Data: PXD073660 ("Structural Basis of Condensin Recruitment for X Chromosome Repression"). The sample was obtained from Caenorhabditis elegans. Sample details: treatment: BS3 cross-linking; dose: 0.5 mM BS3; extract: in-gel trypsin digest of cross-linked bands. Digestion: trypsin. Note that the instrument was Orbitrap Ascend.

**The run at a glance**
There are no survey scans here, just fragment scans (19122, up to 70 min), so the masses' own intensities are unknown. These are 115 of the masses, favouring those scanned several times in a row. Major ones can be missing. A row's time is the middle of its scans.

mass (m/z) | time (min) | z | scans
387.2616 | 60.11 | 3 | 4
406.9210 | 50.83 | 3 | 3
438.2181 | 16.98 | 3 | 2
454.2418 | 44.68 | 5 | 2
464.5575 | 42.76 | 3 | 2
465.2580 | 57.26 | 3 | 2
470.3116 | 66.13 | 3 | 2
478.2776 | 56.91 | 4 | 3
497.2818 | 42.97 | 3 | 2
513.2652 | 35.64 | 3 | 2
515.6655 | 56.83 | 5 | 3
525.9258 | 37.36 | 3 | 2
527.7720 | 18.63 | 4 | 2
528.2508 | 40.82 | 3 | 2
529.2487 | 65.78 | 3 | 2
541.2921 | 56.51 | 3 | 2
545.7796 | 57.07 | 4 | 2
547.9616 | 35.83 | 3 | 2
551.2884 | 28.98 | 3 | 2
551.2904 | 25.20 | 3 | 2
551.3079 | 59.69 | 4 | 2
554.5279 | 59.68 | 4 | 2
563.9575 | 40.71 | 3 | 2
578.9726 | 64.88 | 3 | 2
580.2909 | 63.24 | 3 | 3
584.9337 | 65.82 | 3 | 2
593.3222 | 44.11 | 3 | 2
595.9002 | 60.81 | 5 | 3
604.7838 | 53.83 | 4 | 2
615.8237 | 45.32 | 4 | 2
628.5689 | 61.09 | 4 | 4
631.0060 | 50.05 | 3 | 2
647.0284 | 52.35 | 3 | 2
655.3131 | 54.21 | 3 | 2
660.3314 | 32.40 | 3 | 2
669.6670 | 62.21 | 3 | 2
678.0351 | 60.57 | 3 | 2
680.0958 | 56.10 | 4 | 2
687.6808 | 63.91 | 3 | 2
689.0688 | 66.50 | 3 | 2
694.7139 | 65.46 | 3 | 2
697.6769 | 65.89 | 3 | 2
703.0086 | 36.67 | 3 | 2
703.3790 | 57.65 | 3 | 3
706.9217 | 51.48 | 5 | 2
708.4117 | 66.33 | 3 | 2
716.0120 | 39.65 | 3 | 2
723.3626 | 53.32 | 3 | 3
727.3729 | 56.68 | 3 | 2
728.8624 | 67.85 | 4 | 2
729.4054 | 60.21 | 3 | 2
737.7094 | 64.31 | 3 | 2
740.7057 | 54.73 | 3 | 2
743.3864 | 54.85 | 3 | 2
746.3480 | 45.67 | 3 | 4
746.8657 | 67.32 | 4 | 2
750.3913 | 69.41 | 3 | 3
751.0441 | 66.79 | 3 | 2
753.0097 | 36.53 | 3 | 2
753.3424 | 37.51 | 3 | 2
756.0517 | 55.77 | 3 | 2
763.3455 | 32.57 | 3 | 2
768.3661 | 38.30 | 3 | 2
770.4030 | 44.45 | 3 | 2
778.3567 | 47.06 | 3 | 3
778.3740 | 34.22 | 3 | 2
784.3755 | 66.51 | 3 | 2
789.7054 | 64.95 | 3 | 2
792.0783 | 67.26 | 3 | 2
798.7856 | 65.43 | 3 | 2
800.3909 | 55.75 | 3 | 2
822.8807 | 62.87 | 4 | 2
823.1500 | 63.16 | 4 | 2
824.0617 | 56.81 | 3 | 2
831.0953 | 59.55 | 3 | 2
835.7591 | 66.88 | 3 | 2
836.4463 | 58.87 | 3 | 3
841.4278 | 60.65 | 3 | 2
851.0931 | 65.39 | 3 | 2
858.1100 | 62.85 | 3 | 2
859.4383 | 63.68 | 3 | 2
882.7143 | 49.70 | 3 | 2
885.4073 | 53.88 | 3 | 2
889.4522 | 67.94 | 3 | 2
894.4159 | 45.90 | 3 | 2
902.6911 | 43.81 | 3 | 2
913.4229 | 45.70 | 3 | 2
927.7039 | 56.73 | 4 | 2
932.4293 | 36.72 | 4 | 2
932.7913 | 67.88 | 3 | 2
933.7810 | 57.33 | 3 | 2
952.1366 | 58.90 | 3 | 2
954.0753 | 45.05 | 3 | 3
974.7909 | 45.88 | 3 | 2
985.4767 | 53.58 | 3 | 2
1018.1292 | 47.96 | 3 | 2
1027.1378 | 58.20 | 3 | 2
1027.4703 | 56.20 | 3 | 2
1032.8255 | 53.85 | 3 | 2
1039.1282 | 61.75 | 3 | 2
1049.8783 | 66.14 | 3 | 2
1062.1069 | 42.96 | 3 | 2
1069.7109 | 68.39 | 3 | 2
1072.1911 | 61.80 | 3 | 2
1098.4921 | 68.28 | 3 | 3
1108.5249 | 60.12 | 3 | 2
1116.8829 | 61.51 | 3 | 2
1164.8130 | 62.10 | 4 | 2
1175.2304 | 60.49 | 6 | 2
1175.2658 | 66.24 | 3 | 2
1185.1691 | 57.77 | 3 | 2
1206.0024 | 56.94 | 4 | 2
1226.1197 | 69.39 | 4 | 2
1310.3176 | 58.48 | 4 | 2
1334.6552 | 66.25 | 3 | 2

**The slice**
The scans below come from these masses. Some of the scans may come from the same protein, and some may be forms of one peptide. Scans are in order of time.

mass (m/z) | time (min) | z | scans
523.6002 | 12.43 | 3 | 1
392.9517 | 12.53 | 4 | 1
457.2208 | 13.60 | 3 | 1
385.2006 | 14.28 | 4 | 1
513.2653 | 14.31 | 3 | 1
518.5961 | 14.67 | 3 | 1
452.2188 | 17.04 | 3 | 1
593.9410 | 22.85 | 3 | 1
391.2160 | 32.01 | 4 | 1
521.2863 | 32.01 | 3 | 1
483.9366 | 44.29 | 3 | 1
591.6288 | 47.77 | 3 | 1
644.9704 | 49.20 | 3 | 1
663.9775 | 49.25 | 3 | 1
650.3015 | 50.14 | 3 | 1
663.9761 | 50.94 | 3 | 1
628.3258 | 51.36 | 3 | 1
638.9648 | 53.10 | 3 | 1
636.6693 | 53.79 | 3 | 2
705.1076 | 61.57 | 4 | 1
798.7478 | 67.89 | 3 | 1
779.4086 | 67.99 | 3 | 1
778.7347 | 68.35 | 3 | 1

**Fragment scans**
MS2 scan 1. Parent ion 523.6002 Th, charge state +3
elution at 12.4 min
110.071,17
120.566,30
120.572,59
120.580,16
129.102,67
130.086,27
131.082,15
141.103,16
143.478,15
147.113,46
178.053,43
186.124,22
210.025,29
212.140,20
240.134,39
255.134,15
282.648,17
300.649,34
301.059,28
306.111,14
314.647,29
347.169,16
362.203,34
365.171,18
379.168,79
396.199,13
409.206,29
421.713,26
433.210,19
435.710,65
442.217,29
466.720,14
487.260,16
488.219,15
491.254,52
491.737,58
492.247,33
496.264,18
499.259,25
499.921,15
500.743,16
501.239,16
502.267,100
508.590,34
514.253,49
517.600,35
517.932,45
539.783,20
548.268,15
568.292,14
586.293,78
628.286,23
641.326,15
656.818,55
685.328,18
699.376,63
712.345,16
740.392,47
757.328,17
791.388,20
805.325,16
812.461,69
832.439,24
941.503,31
Hits:
1. [Carbamidomethyl]-AKSM[Oxidation]HELISHGGTK (35%)
2. AK[Carbamidomethyl]SM[Oxidation]HELISHGGTK (35%)
Same sequence; the site is what is uncertain.
Fragment assignments (best match): imm H 110.071 | b2-NH3^2 120.572 | y1-H2O 129.102 | y1-NH3 130.086 | y1 147.113 | b2-NH3 240.134 | b5^2 314.647 | y4 362.203 | b6^2 379.168 | y11^3 409.206 | b7^2 435.710 | b8^2 492.247 | y5 499.259 | precursor-CH4SO^3 502.267 | precursor-H2O^3 517.600 | precursor-H2O^3 isotope 517.932 | y10^2 539.783 | y6 586.293 | b5 628.286 | y12^2 656.818 | y7 699.376 | b6 757.328 | y8 812.461 | y9 941.503

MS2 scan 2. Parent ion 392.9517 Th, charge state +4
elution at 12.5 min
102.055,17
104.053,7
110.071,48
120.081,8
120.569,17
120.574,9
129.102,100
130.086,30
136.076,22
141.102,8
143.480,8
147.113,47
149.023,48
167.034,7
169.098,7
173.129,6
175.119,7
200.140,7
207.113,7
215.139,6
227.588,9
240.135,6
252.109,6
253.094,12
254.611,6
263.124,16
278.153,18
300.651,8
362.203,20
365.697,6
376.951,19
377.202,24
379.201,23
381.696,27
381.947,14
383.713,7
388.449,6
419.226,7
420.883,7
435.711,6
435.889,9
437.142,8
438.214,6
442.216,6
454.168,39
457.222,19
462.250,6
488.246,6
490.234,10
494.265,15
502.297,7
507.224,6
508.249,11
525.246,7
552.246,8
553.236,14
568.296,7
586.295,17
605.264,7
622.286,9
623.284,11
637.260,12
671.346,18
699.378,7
Hits:
1. AKSM[Oxidation]H[Carbamidomethyl]ELISHGGTK (25%)
2. AKSM[Oxidation]HE[Carbamidomethyl]LISHGGTK (10%)
Same sequence; the site is what is uncertain.
Fragment assignments (best match): imm E 102.055 | imm M 104.053 | imm H 110.071 | y1-H2O 129.102 | y1-NH3 130.086 | y1 147.113 | b2 200.140 | HGG internal 252.109 | y4 362.203 | precursor-CH4SO^4 376.951 | precursor-CH4SO^4 isotope 377.202 | y10^3 379.201 | precursor-H2O^4 388.449 | b7^2 435.711 | y12^3 457.222 | y9-H2O^2 462.250 | y10^2 568.296 | y6 586.295 | y7 699.378

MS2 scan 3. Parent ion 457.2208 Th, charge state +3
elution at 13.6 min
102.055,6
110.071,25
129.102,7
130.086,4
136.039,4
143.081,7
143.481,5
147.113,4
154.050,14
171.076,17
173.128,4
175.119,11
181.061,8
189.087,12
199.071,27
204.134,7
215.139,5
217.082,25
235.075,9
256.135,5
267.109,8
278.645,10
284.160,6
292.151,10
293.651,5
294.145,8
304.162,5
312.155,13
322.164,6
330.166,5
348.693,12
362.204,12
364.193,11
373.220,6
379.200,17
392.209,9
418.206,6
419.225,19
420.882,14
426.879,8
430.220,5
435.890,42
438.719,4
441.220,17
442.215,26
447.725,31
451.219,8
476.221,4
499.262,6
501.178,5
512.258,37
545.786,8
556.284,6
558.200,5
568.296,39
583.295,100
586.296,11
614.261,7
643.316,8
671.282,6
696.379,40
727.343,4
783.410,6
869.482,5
Hits: not identified

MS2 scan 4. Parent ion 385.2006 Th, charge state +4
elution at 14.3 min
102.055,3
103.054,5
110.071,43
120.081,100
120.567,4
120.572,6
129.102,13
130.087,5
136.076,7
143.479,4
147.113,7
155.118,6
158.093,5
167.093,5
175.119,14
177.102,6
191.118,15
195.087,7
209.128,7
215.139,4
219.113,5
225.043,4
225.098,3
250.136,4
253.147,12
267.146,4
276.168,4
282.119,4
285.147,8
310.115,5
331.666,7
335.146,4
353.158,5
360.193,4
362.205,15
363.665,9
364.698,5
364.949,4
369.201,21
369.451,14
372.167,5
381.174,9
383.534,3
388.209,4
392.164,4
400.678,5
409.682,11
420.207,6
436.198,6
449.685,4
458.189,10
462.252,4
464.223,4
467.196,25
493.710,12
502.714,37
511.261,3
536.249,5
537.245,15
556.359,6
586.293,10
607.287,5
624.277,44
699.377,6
Hits:
1. [Delta:H(2)C(2)]-AKSM[Oxidation]HELISHGGTK (70%)
Fragment assignments: imm E 102.055 | imm H 110.071 | y1-H2O 129.102 | y1-NH3 130.087 | y1 147.113 | y5^3 167.093 | b2-NH3 209.128 | y5^2 250.136 | y10^3 360.193 | y4 362.205 | b6^2 363.665 | precursor-CH4SO^4 369.201 | precursor-CH4SO^4 isotope 369.451 | b7^2 420.207 | y9-H2O^2 462.252 | b9-H2O^2 511.261 | y6 586.293 | y7 699.377

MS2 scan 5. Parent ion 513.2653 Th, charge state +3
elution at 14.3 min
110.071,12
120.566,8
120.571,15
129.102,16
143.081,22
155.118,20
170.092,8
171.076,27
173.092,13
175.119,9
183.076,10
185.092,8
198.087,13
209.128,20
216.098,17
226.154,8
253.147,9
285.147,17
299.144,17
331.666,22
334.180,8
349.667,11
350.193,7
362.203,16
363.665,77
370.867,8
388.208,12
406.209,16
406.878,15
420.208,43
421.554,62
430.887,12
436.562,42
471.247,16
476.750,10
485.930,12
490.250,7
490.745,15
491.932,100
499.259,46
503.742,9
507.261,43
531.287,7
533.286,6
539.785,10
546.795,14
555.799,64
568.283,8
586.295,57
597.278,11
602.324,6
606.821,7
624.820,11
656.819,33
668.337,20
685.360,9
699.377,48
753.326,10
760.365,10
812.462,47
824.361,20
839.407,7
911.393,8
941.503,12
Hits:
1. [Delta:H(2)C(2)]-AKSM[Oxidation]HELISHGGTK (70%)
Fragment assignments: imm H 110.071 | y1-H2O 129.102 | y4-NH3^2 173.092 | GGT-H2O internal 198.087 | b2-NH3 209.128 | GGT internal 216.098 | b2 226.154 | b5^2 299.144 | y7^2 350.193 | y4 362.203 | b6^2 363.665 | b7^2 420.208 | b8^2 476.750 | precursor-CH4SO^3 491.932 | y5 499.259 | precursor-H2O^3 507.261 | b5-CH4SO 533.286 | y10^2 539.785 | y6-H2O 568.283 | y6 586.295 | b5 597.278 | y12-CH4SO^2 624.820 | y12^2 656.819 | y7 699.377 | y8 812.462 | b7 839.407 | y9 941.503

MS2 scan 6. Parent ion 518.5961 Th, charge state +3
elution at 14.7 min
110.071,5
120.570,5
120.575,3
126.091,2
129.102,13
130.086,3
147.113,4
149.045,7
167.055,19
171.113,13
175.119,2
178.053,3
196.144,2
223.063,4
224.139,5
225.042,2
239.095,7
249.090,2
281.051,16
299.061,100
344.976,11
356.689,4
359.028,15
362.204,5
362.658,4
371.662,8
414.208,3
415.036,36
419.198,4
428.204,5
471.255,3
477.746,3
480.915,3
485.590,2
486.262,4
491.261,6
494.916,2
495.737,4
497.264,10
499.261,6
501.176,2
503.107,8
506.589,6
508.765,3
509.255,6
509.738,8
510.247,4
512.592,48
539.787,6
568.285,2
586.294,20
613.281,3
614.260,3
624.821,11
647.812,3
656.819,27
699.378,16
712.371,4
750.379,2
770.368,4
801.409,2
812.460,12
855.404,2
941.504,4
Hits:
1. [Acetyl]-AKSM[Oxidation]HELISHGGTK (80%)
2. AK[Acetyl]SM[Oxidation]HELISHGGTK (5%)
Same sequence; the site is what is uncertain.
Fragment assignments (best match): imm H 110.071 | y1-H2O 129.102 | y1-NH3 130.086 | y1 147.113 | b2-H2O 224.139 | y4 362.204 | b6-H2O^2 362.658 | b6^2 371.662 | b7-H2O^2 419.198 | b7^2 428.204 | y9^2 471.255 | y13^3 480.915 | precursor-CH4SO^3 497.264 | y5 499.261 | SM[Oxidation]HE internal 501.176 | precursor-H2O^3 512.592 | y10^2 539.787 | y6-H2O 568.285 | y6 586.294 | b5 613.281 | y12-CH4SO^2 624.821 | y12-H2O^2 647.812 | y12^2 656.819 | y7 699.378 | y8 812.460 | b7 855.404 | y9 941.504

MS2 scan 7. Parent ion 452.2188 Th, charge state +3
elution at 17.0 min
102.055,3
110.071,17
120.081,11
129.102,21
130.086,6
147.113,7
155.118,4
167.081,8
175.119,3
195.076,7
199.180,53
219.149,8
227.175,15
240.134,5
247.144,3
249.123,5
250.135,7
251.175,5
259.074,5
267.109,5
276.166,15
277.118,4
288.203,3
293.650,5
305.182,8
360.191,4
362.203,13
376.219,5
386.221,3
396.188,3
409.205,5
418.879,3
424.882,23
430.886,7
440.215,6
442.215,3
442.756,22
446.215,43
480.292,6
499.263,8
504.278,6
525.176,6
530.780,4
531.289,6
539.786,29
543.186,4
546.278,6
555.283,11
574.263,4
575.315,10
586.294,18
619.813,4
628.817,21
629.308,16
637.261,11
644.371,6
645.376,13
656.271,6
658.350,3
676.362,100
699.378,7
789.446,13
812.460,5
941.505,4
Hits:
1. [Acetyl]-SM[Oxidation]HELISHGGTK (85%)
Fragment assignments: a1 102.055 | imm H 110.071 | y1-H2O 129.102 | y1-NH3 130.086 | y1 147.113 | y5^2 250.135 | b2-H2O 259.074 | y6^2 293.650 | y3 305.182 | y10^3 360.191 | y4 362.203 | y11^3 409.205 | precursor-CH4SO^3 430.886 | precursor-H2O^3 446.215 | y5 499.263 | b4-H2O 525.176 | y10-H2O^2 530.780 | y10^2 539.786 | b4 543.186 | y6 586.294 | b5 656.271 | y7 699.378 | y8 812.460 | y9 941.505

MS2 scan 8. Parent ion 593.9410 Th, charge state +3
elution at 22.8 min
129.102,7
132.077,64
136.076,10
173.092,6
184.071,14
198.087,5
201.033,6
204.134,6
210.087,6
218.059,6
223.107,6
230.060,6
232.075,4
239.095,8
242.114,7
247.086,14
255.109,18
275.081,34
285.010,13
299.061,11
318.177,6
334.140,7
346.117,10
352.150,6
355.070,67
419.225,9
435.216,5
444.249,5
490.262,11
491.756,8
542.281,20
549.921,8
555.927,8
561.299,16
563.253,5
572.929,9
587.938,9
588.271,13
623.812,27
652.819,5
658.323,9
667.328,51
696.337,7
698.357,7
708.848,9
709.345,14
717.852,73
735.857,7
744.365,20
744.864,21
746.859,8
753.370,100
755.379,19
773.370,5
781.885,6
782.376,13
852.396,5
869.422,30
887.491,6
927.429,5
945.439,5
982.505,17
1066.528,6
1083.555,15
Hits:
1. [Carbamidomethyl]-GC[Carbamidomethyl]ATSYTLNGHAATNGK (65%)
Fragment assignments: y1-H2O 129.102 | imm Y 136.076 | AT internal 173.092 | y2 204.134 | C[Carbamidomethyl]A internal 232.075 | a2 247.086 | b2 275.081 | y3 318.177 | TSY-H2O internal 334.140 | b3 346.117 | TSY internal 352.150 | y4 419.225 | y9^2 435.216 | y5 490.262 | y10^2 491.756 | y11^2 542.281 | y16^3 555.927 | y6 561.299 | precursor-H2O^3 587.938 | precursor-NH3^3 588.271 | y12^2 623.812 | y13-H2O^2 658.323 | y13^2 667.328 | y7 698.357 | y14-H2O^2 708.848 | y14-NH3^2 709.345 | y14^2 717.852 | y15-H2O^2 744.365 | y15-NH3^2 744.864 | y15^2 753.370 | y8 755.379 | y9-NH3 852.396 | y9 869.422 | y10 982.505 | y11-NH3 1066.528 | y11 1083.555

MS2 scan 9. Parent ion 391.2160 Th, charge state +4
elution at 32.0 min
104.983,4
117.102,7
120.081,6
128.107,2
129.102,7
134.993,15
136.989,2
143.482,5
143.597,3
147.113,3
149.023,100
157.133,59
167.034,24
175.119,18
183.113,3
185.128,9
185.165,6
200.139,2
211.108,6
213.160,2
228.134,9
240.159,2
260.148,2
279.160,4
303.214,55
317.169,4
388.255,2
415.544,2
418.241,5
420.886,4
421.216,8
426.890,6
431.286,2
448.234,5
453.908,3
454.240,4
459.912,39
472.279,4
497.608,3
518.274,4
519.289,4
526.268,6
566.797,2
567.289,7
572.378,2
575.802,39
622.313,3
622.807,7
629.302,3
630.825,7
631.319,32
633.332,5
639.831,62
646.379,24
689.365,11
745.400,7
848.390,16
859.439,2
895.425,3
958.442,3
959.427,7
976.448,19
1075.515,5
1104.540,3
Hits:
1. AIVQVRFDNTDKR (99%)
Fragment assignments: imm F 120.081 | y2-NH3^2 143.597 | a2 157.133 | y1 175.119 | b2 185.128 | IV-CO internal 185.165 | VQ-CO internal 200.139 | IV internal 213.160 | VQ internal 228.134 | y4^2 260.148 | y2 303.214 | y5^2 317.169 | y3 418.241 | y10^3 426.890 | y11^3 459.912 | y12^3 497.608 | VRFD internal 518.274 | y4 519.289 | y8^2 526.268 | y9-H2O^2 566.797 | y9-NH3^2 567.289 | y9^2 575.802 | y10-H2O^2 630.825 | y10-NH3^2 631.319 | y5 633.332 | y10^2 639.831 | y11^2 689.365 | y7 895.425

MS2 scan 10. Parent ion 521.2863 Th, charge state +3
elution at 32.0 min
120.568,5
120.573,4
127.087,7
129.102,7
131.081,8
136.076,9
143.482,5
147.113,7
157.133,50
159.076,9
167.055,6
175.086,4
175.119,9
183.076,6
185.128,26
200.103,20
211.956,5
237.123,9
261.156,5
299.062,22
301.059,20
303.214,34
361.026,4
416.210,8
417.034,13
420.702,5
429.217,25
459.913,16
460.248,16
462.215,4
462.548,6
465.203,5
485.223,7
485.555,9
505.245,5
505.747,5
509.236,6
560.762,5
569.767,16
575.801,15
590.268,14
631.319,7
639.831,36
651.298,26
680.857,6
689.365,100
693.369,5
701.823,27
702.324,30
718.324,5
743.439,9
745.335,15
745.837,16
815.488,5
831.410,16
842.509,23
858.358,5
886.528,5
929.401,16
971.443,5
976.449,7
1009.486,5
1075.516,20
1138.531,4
The same neutral mass as scan 9, in a different charge state and at about the same time. Shared peaks include that scan's b2, y1, y2, y9^2, y10^2, y11^2 and y11^3.
Hits:
1. AIVQVRFDNTDKR (90%)
Fragment assignments: a2 157.133 | y1 175.119 | b2 185.128 | y2 303.214 | y11^3 459.913 | y11^3 isotope 460.248 | y9^2 575.801 | y10-NH3^2 631.319 | y10^2 639.831 | y11-NH3^2 680.857 | y11^2 689.365

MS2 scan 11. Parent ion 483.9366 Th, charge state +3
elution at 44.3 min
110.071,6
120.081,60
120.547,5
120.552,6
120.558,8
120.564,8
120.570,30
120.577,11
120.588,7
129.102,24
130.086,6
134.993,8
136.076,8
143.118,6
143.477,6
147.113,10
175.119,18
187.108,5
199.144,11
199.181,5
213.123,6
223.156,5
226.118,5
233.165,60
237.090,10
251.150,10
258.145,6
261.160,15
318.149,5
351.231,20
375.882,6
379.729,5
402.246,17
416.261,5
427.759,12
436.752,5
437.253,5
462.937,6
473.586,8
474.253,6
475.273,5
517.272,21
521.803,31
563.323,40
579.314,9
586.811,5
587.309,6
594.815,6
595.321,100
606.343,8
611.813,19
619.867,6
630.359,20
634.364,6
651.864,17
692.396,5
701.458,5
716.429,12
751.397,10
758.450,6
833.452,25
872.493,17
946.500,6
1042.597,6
Hits:
1. FIM[Oxidation]GINKLDNIR (99%)
Fragment assignments: imm F 120.081 | y1 175.119 | a2 233.165 | b2 261.160 | IM[Oxidation]G internal 318.149 | y6^2 379.729 | y3 402.246 | y7^2 436.752 | y7^2 isotope 437.253 | y4 517.272 | y9^2 521.803 | y10-CH4SO^2 563.323 | y10-NH3^2 586.811 | y10-NH3^2 isotope 587.309 | y10^2 595.321 | y11-CH4SO^2 619.867 | y5 630.359 | y11^2 651.864 | y6 758.450 | y7 872.493 | y9 1042.597

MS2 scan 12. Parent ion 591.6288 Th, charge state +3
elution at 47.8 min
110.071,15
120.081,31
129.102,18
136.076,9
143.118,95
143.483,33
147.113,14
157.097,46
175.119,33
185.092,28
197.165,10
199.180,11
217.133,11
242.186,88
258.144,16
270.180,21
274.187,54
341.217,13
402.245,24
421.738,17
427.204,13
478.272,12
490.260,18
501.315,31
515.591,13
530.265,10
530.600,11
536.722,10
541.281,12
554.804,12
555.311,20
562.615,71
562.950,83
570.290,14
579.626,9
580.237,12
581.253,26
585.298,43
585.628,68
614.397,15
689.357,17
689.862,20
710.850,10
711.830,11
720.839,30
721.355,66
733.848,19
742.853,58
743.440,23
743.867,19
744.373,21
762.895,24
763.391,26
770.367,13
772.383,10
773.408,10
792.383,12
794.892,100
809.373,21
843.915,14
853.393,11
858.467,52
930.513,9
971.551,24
Hits:
1. SPFGM[Oxidation]EHLDEIVVQR (98%)
Fragment assignments: imm H 110.071 | imm F 120.081 | a2 157.097 | y1 175.119 | b2 185.092 | y3 402.245 | y4 501.315 | y13^3 530.265 | y13^3 isotope 530.600 | y9^2 554.804 | y14^3 562.615 | y14^3 isotope 562.950 | precursor-CH4SO^3 570.290 | b10^2 580.237 | y5 614.397 | y12-CH4SO^2 689.357 | y12-CH4SO^2 isotope 689.862 | y12^2 721.355 | y6 743.440 | y13-CH4SO^2 762.895 | y13-CH4SO^2 isotope 763.391 | y13^2 794.892 | y7 858.467 | y8 971.551

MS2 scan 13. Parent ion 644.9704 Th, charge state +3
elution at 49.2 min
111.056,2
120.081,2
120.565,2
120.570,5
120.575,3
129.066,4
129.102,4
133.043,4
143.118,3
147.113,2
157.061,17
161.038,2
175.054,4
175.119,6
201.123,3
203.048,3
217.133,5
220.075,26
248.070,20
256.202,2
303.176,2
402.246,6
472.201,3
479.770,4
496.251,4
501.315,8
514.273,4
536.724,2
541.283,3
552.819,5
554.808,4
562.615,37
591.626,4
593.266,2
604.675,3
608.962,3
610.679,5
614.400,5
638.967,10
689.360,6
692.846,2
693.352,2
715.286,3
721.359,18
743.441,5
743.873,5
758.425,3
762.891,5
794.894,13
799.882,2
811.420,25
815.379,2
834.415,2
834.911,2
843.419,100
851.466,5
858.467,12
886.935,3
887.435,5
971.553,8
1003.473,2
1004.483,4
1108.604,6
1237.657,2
Compared with scan 12, the neutral mass is about 160.02 Da heavier. The peaks in common include scan 12's y5, y6, y7, y8, y9^2, y12^2, y13^2 and y14^3.
Hits:
1. C[Carbamidomethyl]SPFGM[Oxidation]EHLDEIVVQR (99%)
Fragment assignments: imm F 120.081 | a1 133.043 | y1 175.119 | a2 220.075 | b2 248.070 | y2 303.176 | y3 402.246 | y4 501.315 | y9^2 554.808 | y14^3 562.615 | y15^3 591.626 | y5 614.400 | precursor-H2O^3 638.967 | y12-CH4SO^2 689.360 | y11^2 692.846 | y11^2 isotope 693.352 | PFGM[Oxidation]EH internal 715.286 | y12^2 721.359 | y6 743.441 | y13-CH4SO^2 762.891 | y13^2 794.894 | y14-CH4SO^2 811.420 | y14-H2O^2 834.415 | y14-NH3^2 834.911 | y14^2 843.419 | y7 858.467 | y15^2 886.935 | y15^2 isotope 887.435 | y8 971.553 | y9 1108.604 | y10 1237.657

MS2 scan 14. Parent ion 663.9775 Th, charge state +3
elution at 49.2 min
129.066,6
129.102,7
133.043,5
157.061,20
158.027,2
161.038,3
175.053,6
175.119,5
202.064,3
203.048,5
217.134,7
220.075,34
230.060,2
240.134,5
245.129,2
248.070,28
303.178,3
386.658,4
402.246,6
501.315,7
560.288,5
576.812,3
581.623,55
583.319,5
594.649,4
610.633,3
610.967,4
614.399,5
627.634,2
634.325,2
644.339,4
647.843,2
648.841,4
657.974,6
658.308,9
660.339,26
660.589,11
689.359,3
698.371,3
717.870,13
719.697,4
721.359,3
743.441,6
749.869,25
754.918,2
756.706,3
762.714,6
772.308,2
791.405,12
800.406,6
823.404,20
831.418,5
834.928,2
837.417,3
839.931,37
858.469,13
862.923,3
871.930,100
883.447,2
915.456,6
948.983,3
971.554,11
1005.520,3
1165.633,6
Compared with scan 13, this peptide measures about 57.02 Da heavier. The peaks in common include that scan's y1, y2, y3, y4, y5, y6, y7 and y8. Moved by the same mass, divided by the ion's charge: scan 13's y9 to 1165.633, y9^2 to 583.319, y11^2 to 721.359, y12^2 to 749.869, y13^2 to 823.404.
Hits:
1. C[Carbamidomethyl]SPFGM[Oxidation]EH[Carbamidomethyl]LDEIVVQR (90%)
Fragment assignments: a1 133.043 | y1 175.119 | PF-CO internal 217.134 | a2 220.075 | b2-H2O 230.060 | PF internal 245.129 | b2 248.070 | y2 303.178 | y3 402.246 | y4 501.315 | y14^3 581.623 | y9^2 583.319 | y15^3 610.633 | y15^3 isotope 610.967 | y5 614.399 | y10^2 647.843 | precursor-H2O^3 657.974 | precursor-NH3^3 658.308 | y11-CH4SO^2 689.359 | y12-CH4SO^2 717.870 | y11^2 721.359 | y6 743.441 | y12^2 749.869 | PFGM[Oxidation]EH[Carbamidomethyl] internal 772.308 | y13-CH4SO^2 791.405 | y13^2 823.404 | y14-CH4SO^2 839.931 | y7 858.469 | y14-H2O^2 862.923 | y14^2 871.930 | y8 971.554 | y9 1165.633

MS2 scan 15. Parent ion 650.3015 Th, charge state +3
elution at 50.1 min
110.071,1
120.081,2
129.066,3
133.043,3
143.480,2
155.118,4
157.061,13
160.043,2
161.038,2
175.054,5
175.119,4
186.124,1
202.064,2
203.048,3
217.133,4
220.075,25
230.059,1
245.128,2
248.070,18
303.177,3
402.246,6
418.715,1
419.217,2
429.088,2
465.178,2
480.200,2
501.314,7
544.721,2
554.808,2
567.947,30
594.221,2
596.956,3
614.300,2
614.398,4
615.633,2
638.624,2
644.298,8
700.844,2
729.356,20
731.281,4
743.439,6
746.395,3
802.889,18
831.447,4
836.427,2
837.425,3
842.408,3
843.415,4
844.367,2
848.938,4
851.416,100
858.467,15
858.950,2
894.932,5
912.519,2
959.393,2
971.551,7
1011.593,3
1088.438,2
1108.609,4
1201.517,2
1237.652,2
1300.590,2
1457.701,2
Relative to scan 13, this peptide measures about 15.99 Da heavier. Shared peaks include scan 13's y4, y5, y6, y7, y8, y9, y9^2 and y10. Shifted by that mass, divided by the ion's charge: scan 13's y11^2 to 700.844, y12^2 to 729.356, y13^2 to 802.889, y14^2 to 851.416, y14^3 to 567.947.
Hits:
1. C[Carbamidomethyl]SPFGM[Dioxidation]EHLDEIVVQR (90%)
Fragment assignments: imm H 110.071 | imm F 120.081 | a1 133.043 | y1 175.119 | PF-CO internal 217.133 | a2 220.075 | b2-H2O 230.059 | PF internal 245.128 | b2 248.070 | y2 303.177 | y3 402.246 | PFGM[Dioxidation] internal 465.178 | y4 501.314 | y9^2 554.808 | y14^3 567.947 | PFGM[Dioxidation]E internal 594.221 | y15^3 596.956 | y5 614.398 | precursor-H2O^3 644.298 | y11^2 700.844 | y12^2 729.356 | PFGM[Dioxidation]EH internal 731.281 | y6 743.439 | y13^2 802.889 | y14-H2O^2 842.408 | y14^2 851.416 | y7 858.467 | y15^2 894.932 | y8 971.551 | y9 1108.609 | y10 1237.652 | y12 1457.701

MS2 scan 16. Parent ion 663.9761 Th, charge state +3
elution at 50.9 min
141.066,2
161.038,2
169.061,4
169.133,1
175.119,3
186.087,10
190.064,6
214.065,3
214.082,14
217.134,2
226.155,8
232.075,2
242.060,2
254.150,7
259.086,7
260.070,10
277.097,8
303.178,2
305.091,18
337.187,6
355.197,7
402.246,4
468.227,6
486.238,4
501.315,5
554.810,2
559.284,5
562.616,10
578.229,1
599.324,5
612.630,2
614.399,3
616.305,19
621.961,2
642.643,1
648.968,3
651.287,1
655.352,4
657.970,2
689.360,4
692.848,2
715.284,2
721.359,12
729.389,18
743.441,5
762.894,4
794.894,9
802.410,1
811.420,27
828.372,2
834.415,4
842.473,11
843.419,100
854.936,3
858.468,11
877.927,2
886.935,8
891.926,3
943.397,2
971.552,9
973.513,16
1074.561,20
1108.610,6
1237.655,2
The same precursor as scan 14, but 2 min later. A modification may sit on another residue here, which would move the fragments between the two sites. Recurring here: that scan's y1, y2, y3, y4, y5, y6, y7 and y8.
Hits:
1. [Carbamidomethyl]-C[Carbamidomethyl]SPFGM[Oxidation]EHLDEIVVQR (75%)
Fragment assignments: y1 175.119 | a1 190.064 | a2 277.097 | y2 303.178 | b2 305.091 | y3 402.246 | y4 501.315 | y9^2 554.810 | y14^3 562.616 | PFGM[Oxidation]E internal 578.229 | y5 614.399 | precursor-CH4SO^3 642.643 | precursor-H2O^3 657.970 | y12-CH4SO^2 689.360 | y11^2 692.848 | PFGM[Oxidation]EH internal 715.284 | y12^2 721.359 | y6 743.441 | y13-CH4SO^2 762.894 | y13^2 794.894 | y14-CH4SO^2 811.420 | y14-H2O^2 834.415 | y14^2 843.419 | y15-CH4SO^2 854.936 | y7 858.468 | y15-H2O^2 877.927 | y15^2 886.935 | y8 971.552 | y9 1108.610 | y10 1237.655

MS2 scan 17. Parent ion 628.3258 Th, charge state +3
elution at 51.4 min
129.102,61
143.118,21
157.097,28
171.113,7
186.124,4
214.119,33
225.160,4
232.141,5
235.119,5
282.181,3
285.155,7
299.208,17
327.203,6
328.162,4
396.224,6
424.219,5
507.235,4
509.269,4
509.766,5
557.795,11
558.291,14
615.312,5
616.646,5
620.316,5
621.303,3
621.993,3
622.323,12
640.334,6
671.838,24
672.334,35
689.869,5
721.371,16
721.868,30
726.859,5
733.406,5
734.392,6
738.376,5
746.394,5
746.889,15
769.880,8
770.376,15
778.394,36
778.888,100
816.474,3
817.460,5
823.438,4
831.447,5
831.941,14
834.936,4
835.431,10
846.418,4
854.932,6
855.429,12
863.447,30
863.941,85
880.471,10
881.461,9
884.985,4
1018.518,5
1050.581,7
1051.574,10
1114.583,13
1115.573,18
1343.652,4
Hits:
1. GVGLNVNN[Deamidated]PHFLIM[Oxidation]QGR (75%)
2. GVGLNVN[Deamidated]NPHFLIM[Oxidation]QGR (5%)
Same sequence; the site is what is uncertain.
Fragment assignments (best match): a2 129.102 | GL-CO internal 143.118 | b2 157.097 | GL internal 171.113 | a3 186.124 | b3 214.119 | y2 232.141 | PH internal 235.119 | GLN internal 285.155 | a4 299.208 | b4 327.203 | NVN internal 328.162 | b5-NH3 424.219 | y4 507.235 | y8^2 509.269 | y9^2 557.795 | y10^2 615.312 | y5 620.316 | precursor-H2O^3 622.323 | y11-CH4SO^2 640.334 | y11^2 672.334 | y12-CH4SO^2 689.869 | y12^2 721.868 | y6 733.406 | y13-CH4SO^2 746.889 | y13-NH3^2 770.376 | y13^2 778.888 | y7-CH4SO 816.474 | y15-CH4SO^2 831.941 | y14^2 835.431 | b16-NH3^2 846.418 | b16^2 854.932 | y15-NH3^2 855.429 | y7-NH3 863.447 | y15^2 863.941 | y7 880.471 | y9-CH4SO 1050.581 | y9 1114.583 | y11 1343.652

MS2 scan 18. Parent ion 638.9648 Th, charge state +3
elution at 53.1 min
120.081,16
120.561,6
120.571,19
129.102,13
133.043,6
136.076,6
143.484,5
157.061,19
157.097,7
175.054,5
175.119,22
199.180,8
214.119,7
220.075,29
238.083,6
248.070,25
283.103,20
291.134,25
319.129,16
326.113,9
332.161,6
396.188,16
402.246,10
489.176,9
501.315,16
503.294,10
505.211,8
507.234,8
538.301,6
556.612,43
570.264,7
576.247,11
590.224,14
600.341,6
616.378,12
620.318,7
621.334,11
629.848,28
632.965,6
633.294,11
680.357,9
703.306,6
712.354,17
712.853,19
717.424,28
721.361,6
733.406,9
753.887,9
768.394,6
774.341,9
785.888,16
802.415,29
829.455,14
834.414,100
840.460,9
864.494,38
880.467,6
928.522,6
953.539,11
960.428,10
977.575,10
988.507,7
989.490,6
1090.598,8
Hits:
1. C[Carbamidomethyl]SPFGM[Oxidation]EHLD[Dehydrated]EIVVQR (50%)
2. C[Carbamidomethyl]SPFGM[Oxidation]EHLDE[Dehydrated]IVVQR (40%)
Same sequence; the site is what is uncertain.
Fragment assignments (best match): imm F 120.081 | a1 133.043 | y1 175.119 | a2 220.075 | b2 248.070 | SPF internal 332.161 | y3 402.246 | y4 501.315 | y14^3 556.612 | precursor-H2O^3 632.965 | precursor-NH3^3 633.294 | y12-CH4SO^2 680.357 | y12^2 712.354 | y12^2 isotope 712.853 | y13-CH4SO^2 753.887 | y13^2 785.888 | y14-CH4SO^2 802.415 | y14^2 834.414 | y7 840.460 | y8 953.539 | y9 1090.598

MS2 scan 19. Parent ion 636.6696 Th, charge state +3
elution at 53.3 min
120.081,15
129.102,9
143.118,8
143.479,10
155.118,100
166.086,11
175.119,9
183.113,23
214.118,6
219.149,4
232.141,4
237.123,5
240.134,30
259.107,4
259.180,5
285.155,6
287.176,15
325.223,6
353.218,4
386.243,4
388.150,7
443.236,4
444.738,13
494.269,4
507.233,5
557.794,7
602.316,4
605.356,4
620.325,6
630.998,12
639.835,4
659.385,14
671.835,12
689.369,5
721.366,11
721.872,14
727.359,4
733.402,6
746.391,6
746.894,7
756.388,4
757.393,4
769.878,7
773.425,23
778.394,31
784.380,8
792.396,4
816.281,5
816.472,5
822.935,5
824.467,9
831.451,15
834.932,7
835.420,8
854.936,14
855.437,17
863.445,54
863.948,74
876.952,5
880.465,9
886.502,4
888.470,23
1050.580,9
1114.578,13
Hits:
1. [Delta:H(2)C(2)]-GVGLNVNNPHFLIM[Oxidation]QGR (80%)
Fragment assignments: imm F 120.081 | a2 155.118 | y1 175.119 | b2 183.113 | NV internal 214.118 | y2 232.141 | b3 240.134 | GLN internal 285.155 | a4 325.223 | b4 353.218 | y4-CH4SO 443.236 | y4 507.233 | y9^2 557.794 | precursor-NH3^3 630.998 | y11-CH4SO^2 639.835 | y11^2 671.835 | y12-CH4SO^2 689.369 | y12^2 721.366 | y12^2 isotope 721.872 | y6 733.402 | y13-CH4SO^2 746.391 | y13-CH4SO^2 isotope 746.894 | y13-NH3^2 769.878 | y13^2 778.394 | y7-CH4SO 816.472 | y15-CH4SO^2 831.451 | y14^2 834.932 | y15-NH3^2 854.936 | y15-NH3^2 isotope 855.437 | y15^2 863.445 | y15^2 isotope 863.948 | y7 880.465 | y9-CH4SO 1050.580 | y9 1114.578

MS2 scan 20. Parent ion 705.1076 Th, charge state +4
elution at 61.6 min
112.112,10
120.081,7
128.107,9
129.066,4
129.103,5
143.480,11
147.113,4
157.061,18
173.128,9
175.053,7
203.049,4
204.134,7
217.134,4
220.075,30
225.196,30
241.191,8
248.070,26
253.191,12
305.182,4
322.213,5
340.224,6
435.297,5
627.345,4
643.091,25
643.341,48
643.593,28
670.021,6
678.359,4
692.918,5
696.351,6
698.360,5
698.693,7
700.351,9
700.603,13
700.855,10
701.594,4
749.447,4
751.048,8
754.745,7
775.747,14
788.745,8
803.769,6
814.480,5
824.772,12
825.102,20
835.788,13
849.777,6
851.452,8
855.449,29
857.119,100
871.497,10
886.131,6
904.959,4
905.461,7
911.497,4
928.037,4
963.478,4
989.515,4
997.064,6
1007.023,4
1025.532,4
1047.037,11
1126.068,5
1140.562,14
Hits:
1. C[Carbamidomethyl]SPFGM[Oxidation]EHLDEIVVQRIITAQATGK as its M+1 isotope (85%)
Fragment assignments: imm F 120.081 | y1-H2O 129.103 | y1 147.113 | y2 204.134 | a2 220.075 | b2 248.070 | y3 305.182 | y23^4 643.091 | y23^4 isotope 643.341 | y23^4 2nd isotope 643.593 | y13^2 692.918 | precursor-H2O^4 700.351 | precursor-NH3^4 700.603 | precursor-NH3^4 isotope 700.855 | y21^3 775.747 | y22^3 824.772 | y22^3 isotope 825.102 | y23^3 857.119 | y16^2 871.497 | y24^3 886.131 | y17^2 928.037

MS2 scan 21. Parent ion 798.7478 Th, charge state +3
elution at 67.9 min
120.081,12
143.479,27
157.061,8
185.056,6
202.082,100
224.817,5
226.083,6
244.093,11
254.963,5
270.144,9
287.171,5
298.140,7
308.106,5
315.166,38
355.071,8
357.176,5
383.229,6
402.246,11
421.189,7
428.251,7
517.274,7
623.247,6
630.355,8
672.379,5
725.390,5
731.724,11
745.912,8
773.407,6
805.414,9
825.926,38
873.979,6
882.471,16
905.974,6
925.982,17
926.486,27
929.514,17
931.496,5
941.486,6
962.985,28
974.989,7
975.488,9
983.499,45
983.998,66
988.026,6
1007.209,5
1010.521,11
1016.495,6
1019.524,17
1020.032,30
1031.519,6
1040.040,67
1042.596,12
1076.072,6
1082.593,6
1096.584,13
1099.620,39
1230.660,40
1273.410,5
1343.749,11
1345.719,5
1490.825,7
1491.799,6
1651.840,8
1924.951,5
Hits: no reliable match

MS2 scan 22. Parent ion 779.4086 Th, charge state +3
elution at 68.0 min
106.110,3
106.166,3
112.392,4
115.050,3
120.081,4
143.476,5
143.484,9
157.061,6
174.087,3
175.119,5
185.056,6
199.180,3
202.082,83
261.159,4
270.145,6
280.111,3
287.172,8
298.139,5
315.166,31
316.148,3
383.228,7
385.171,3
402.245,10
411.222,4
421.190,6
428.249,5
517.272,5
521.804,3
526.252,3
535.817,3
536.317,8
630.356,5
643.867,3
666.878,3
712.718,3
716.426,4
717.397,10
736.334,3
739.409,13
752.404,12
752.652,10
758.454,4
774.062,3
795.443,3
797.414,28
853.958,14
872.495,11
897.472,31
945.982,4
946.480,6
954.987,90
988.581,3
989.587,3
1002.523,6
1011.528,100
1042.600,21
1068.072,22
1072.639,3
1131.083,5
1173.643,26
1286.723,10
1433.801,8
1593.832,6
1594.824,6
Against scan 11, this peptide measures about 886.42 Da heavier. Recurring here: that scan's y1, y3, y4, y5, y6, y7, y9 and y9^2.
Hits:
1. SNILDSIC[Carbamidomethyl]FIMGINKLDNIR (99%)
Fragment assignments: imm F 120.081 | a2 174.087 | y1 175.119 | b2-NH3 185.056 | b2 202.082 | FI internal 261.159 | a3 287.172 | b3-NH3 298.139 | b3 315.166 | LDS internal 316.148 | y3 402.245 | b4-NH3 411.222 | IC[Carbamidomethyl]F internal 421.190 | b4 428.249 | y4 517.272 | y9^2 521.804 | b5-NH3 526.252 | y5 630.356 | y11^2 643.867 | y12^2 717.397 | y6 758.454 | y13^2 797.414 | y14^2 853.958 | y7 872.495 | y15^2 897.472 | y16-H2O^2 945.982 | y16-NH3^2 946.480 | y16^2 954.987 | y17-H2O^2 1002.523 | y17^2 1011.528 | y9 1042.600 | y18^2 1068.072 | y10 1173.643 | y11 1286.723 | y12 1433.801 | y13 1593.832 | y13 isotope 1594.824

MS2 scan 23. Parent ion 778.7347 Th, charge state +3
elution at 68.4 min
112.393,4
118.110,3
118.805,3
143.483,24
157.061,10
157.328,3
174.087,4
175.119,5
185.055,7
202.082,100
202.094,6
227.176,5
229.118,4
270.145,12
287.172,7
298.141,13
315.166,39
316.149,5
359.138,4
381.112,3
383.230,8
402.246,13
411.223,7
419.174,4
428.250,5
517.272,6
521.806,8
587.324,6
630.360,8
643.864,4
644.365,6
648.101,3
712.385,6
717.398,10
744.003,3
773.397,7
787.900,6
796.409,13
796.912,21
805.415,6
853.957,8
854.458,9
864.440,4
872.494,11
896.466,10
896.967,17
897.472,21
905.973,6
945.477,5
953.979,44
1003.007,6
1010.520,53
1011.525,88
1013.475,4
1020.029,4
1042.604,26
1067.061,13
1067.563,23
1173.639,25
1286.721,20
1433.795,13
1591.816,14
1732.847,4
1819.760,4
Hits:
1. SNILDS[Dehydrated]IC[Carbamidomethyl]FIM[Oxidation]GINKLDNIR (50%)
Fragment assignments: a2 174.087 | y1 175.119 | b2-NH3 185.055 | b2 202.082 | IL internal 227.176 | LD internal 229.118 | a3 287.172 | b3-NH3 298.141 | b3 315.166 | y3 402.246 | b4-NH3 411.223 | b4 428.250 | y4 517.272 | y9^2 521.806 | y5 630.360 | y13-H2O^2 796.409 | y13-H2O^2 isotope 796.912 | y13^2 805.415 | y7 872.494 | y15^2 896.466 | y15^2 isotope 896.967 | y15^2 2nd isotope 897.472 | y16^2 953.979 | y17^2 1010.520 | y9 1042.604 | y18^2 1067.061 | y18^2 isotope 1067.563 | y13-H2O 1591.816

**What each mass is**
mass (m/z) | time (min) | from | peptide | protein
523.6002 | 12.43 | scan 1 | [Carbamidomethyl]-AKSM[Oxidation]HELISHGGTK (only a guess) | mix-1, if the peptide is right
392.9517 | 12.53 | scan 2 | AKSM[Oxidation]H[Carbamidomethyl]ELISHGGTK (only a guess) | mix-1, if the peptide is right
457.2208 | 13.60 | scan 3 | not assigned | -
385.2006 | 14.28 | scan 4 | [Delta:H(2)C(2)]-AKSM[Oxidation]HELISHGGTK (uncertain) | mix-1, if the peptide is right
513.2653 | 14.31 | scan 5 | [Delta:H(2)C(2)]-AKSM[Oxidation]HELISHGGTK (uncertain) | mix-1, if the peptide is right
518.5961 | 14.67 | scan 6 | [Acetyl]-AKSM[Oxidation]HELISHGGTK (site uncertain) | mix-1
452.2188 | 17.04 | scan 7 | [Acetyl]-SM[Oxidation]HELISHGGTK | mix-1
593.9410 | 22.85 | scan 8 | [Carbamidomethyl]-GC[Carbamidomethyl]ATSYTLNGHAATNGK (uncertain) | mix-1, if the peptide is right
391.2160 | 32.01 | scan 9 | AIVQVRFDNTDKR | mix-1
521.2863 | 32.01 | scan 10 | AIVQVRFDNTDKR | mix-1
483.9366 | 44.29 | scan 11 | FIM[Oxidation]GINKLDNIR | mix-1
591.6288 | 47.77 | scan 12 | SPFGM[Oxidation]EHLDEIVVQR | mix-1
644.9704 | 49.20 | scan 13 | C[Carbamidomethyl]SPFGM[Oxidation]EHLDEIVVQR | mix-1
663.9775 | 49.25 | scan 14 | C[Carbamidomethyl]SPFGM[Oxidation]EH[Carbamidomethyl]LDEIVVQR | mix-1
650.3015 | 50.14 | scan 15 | C[Carbamidomethyl]SPFGM[Dioxidation]EHLDEIVVQR | mix-1
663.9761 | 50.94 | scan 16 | [Carbamidomethyl]-C[Carbamidomethyl]SPFGM[Oxidation]EHLDEIVVQR (uncertain) | mix-1, if the peptide is right
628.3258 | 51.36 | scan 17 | GVGLNVNN[Deamidated]PHFLIM[Oxidation]QGR (site uncertain) | mix-1
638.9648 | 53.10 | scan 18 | C[Carbamidomethyl]SPFGM[Oxidation]EHLD[Dehydrated]EIVVQR (site uncertain) | mix-1
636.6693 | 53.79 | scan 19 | [Delta:H(2)C(2)]-GVGLNVNNPHFLIM[Oxidation]QGR (uncertain) | mix-1, if the peptide is right
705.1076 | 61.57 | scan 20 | C[Carbamidomethyl]SPFGM[Oxidation]EHLDEIVVQRIITAQATGK as its M+1 isotope | mix-1
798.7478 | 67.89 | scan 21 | not assigned | -
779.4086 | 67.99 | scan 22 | SNILDSIC[Carbamidomethyl]FIMGINKLDNIR | mix-1
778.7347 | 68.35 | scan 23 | SNILDS[Dehydrated]IC[Carbamidomethyl]FIM[Oxidation]GINKLDNIR (only a guess) | mix-1, if the peptide is right

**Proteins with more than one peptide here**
- Scans 6, 7, 9, 10, 11, 12, 13, 14, 15, 17, 18, 20 and 22: 9 peptides of Mitotic chromosome and X-chromosome-associated protein mix-1 (mix-1, Q09591). These scans cover residues 39-110 and 134-150 of its 1244 residues. Scans 1, 2, 4, 5, 8, 16, 19 and 23 may belong here too.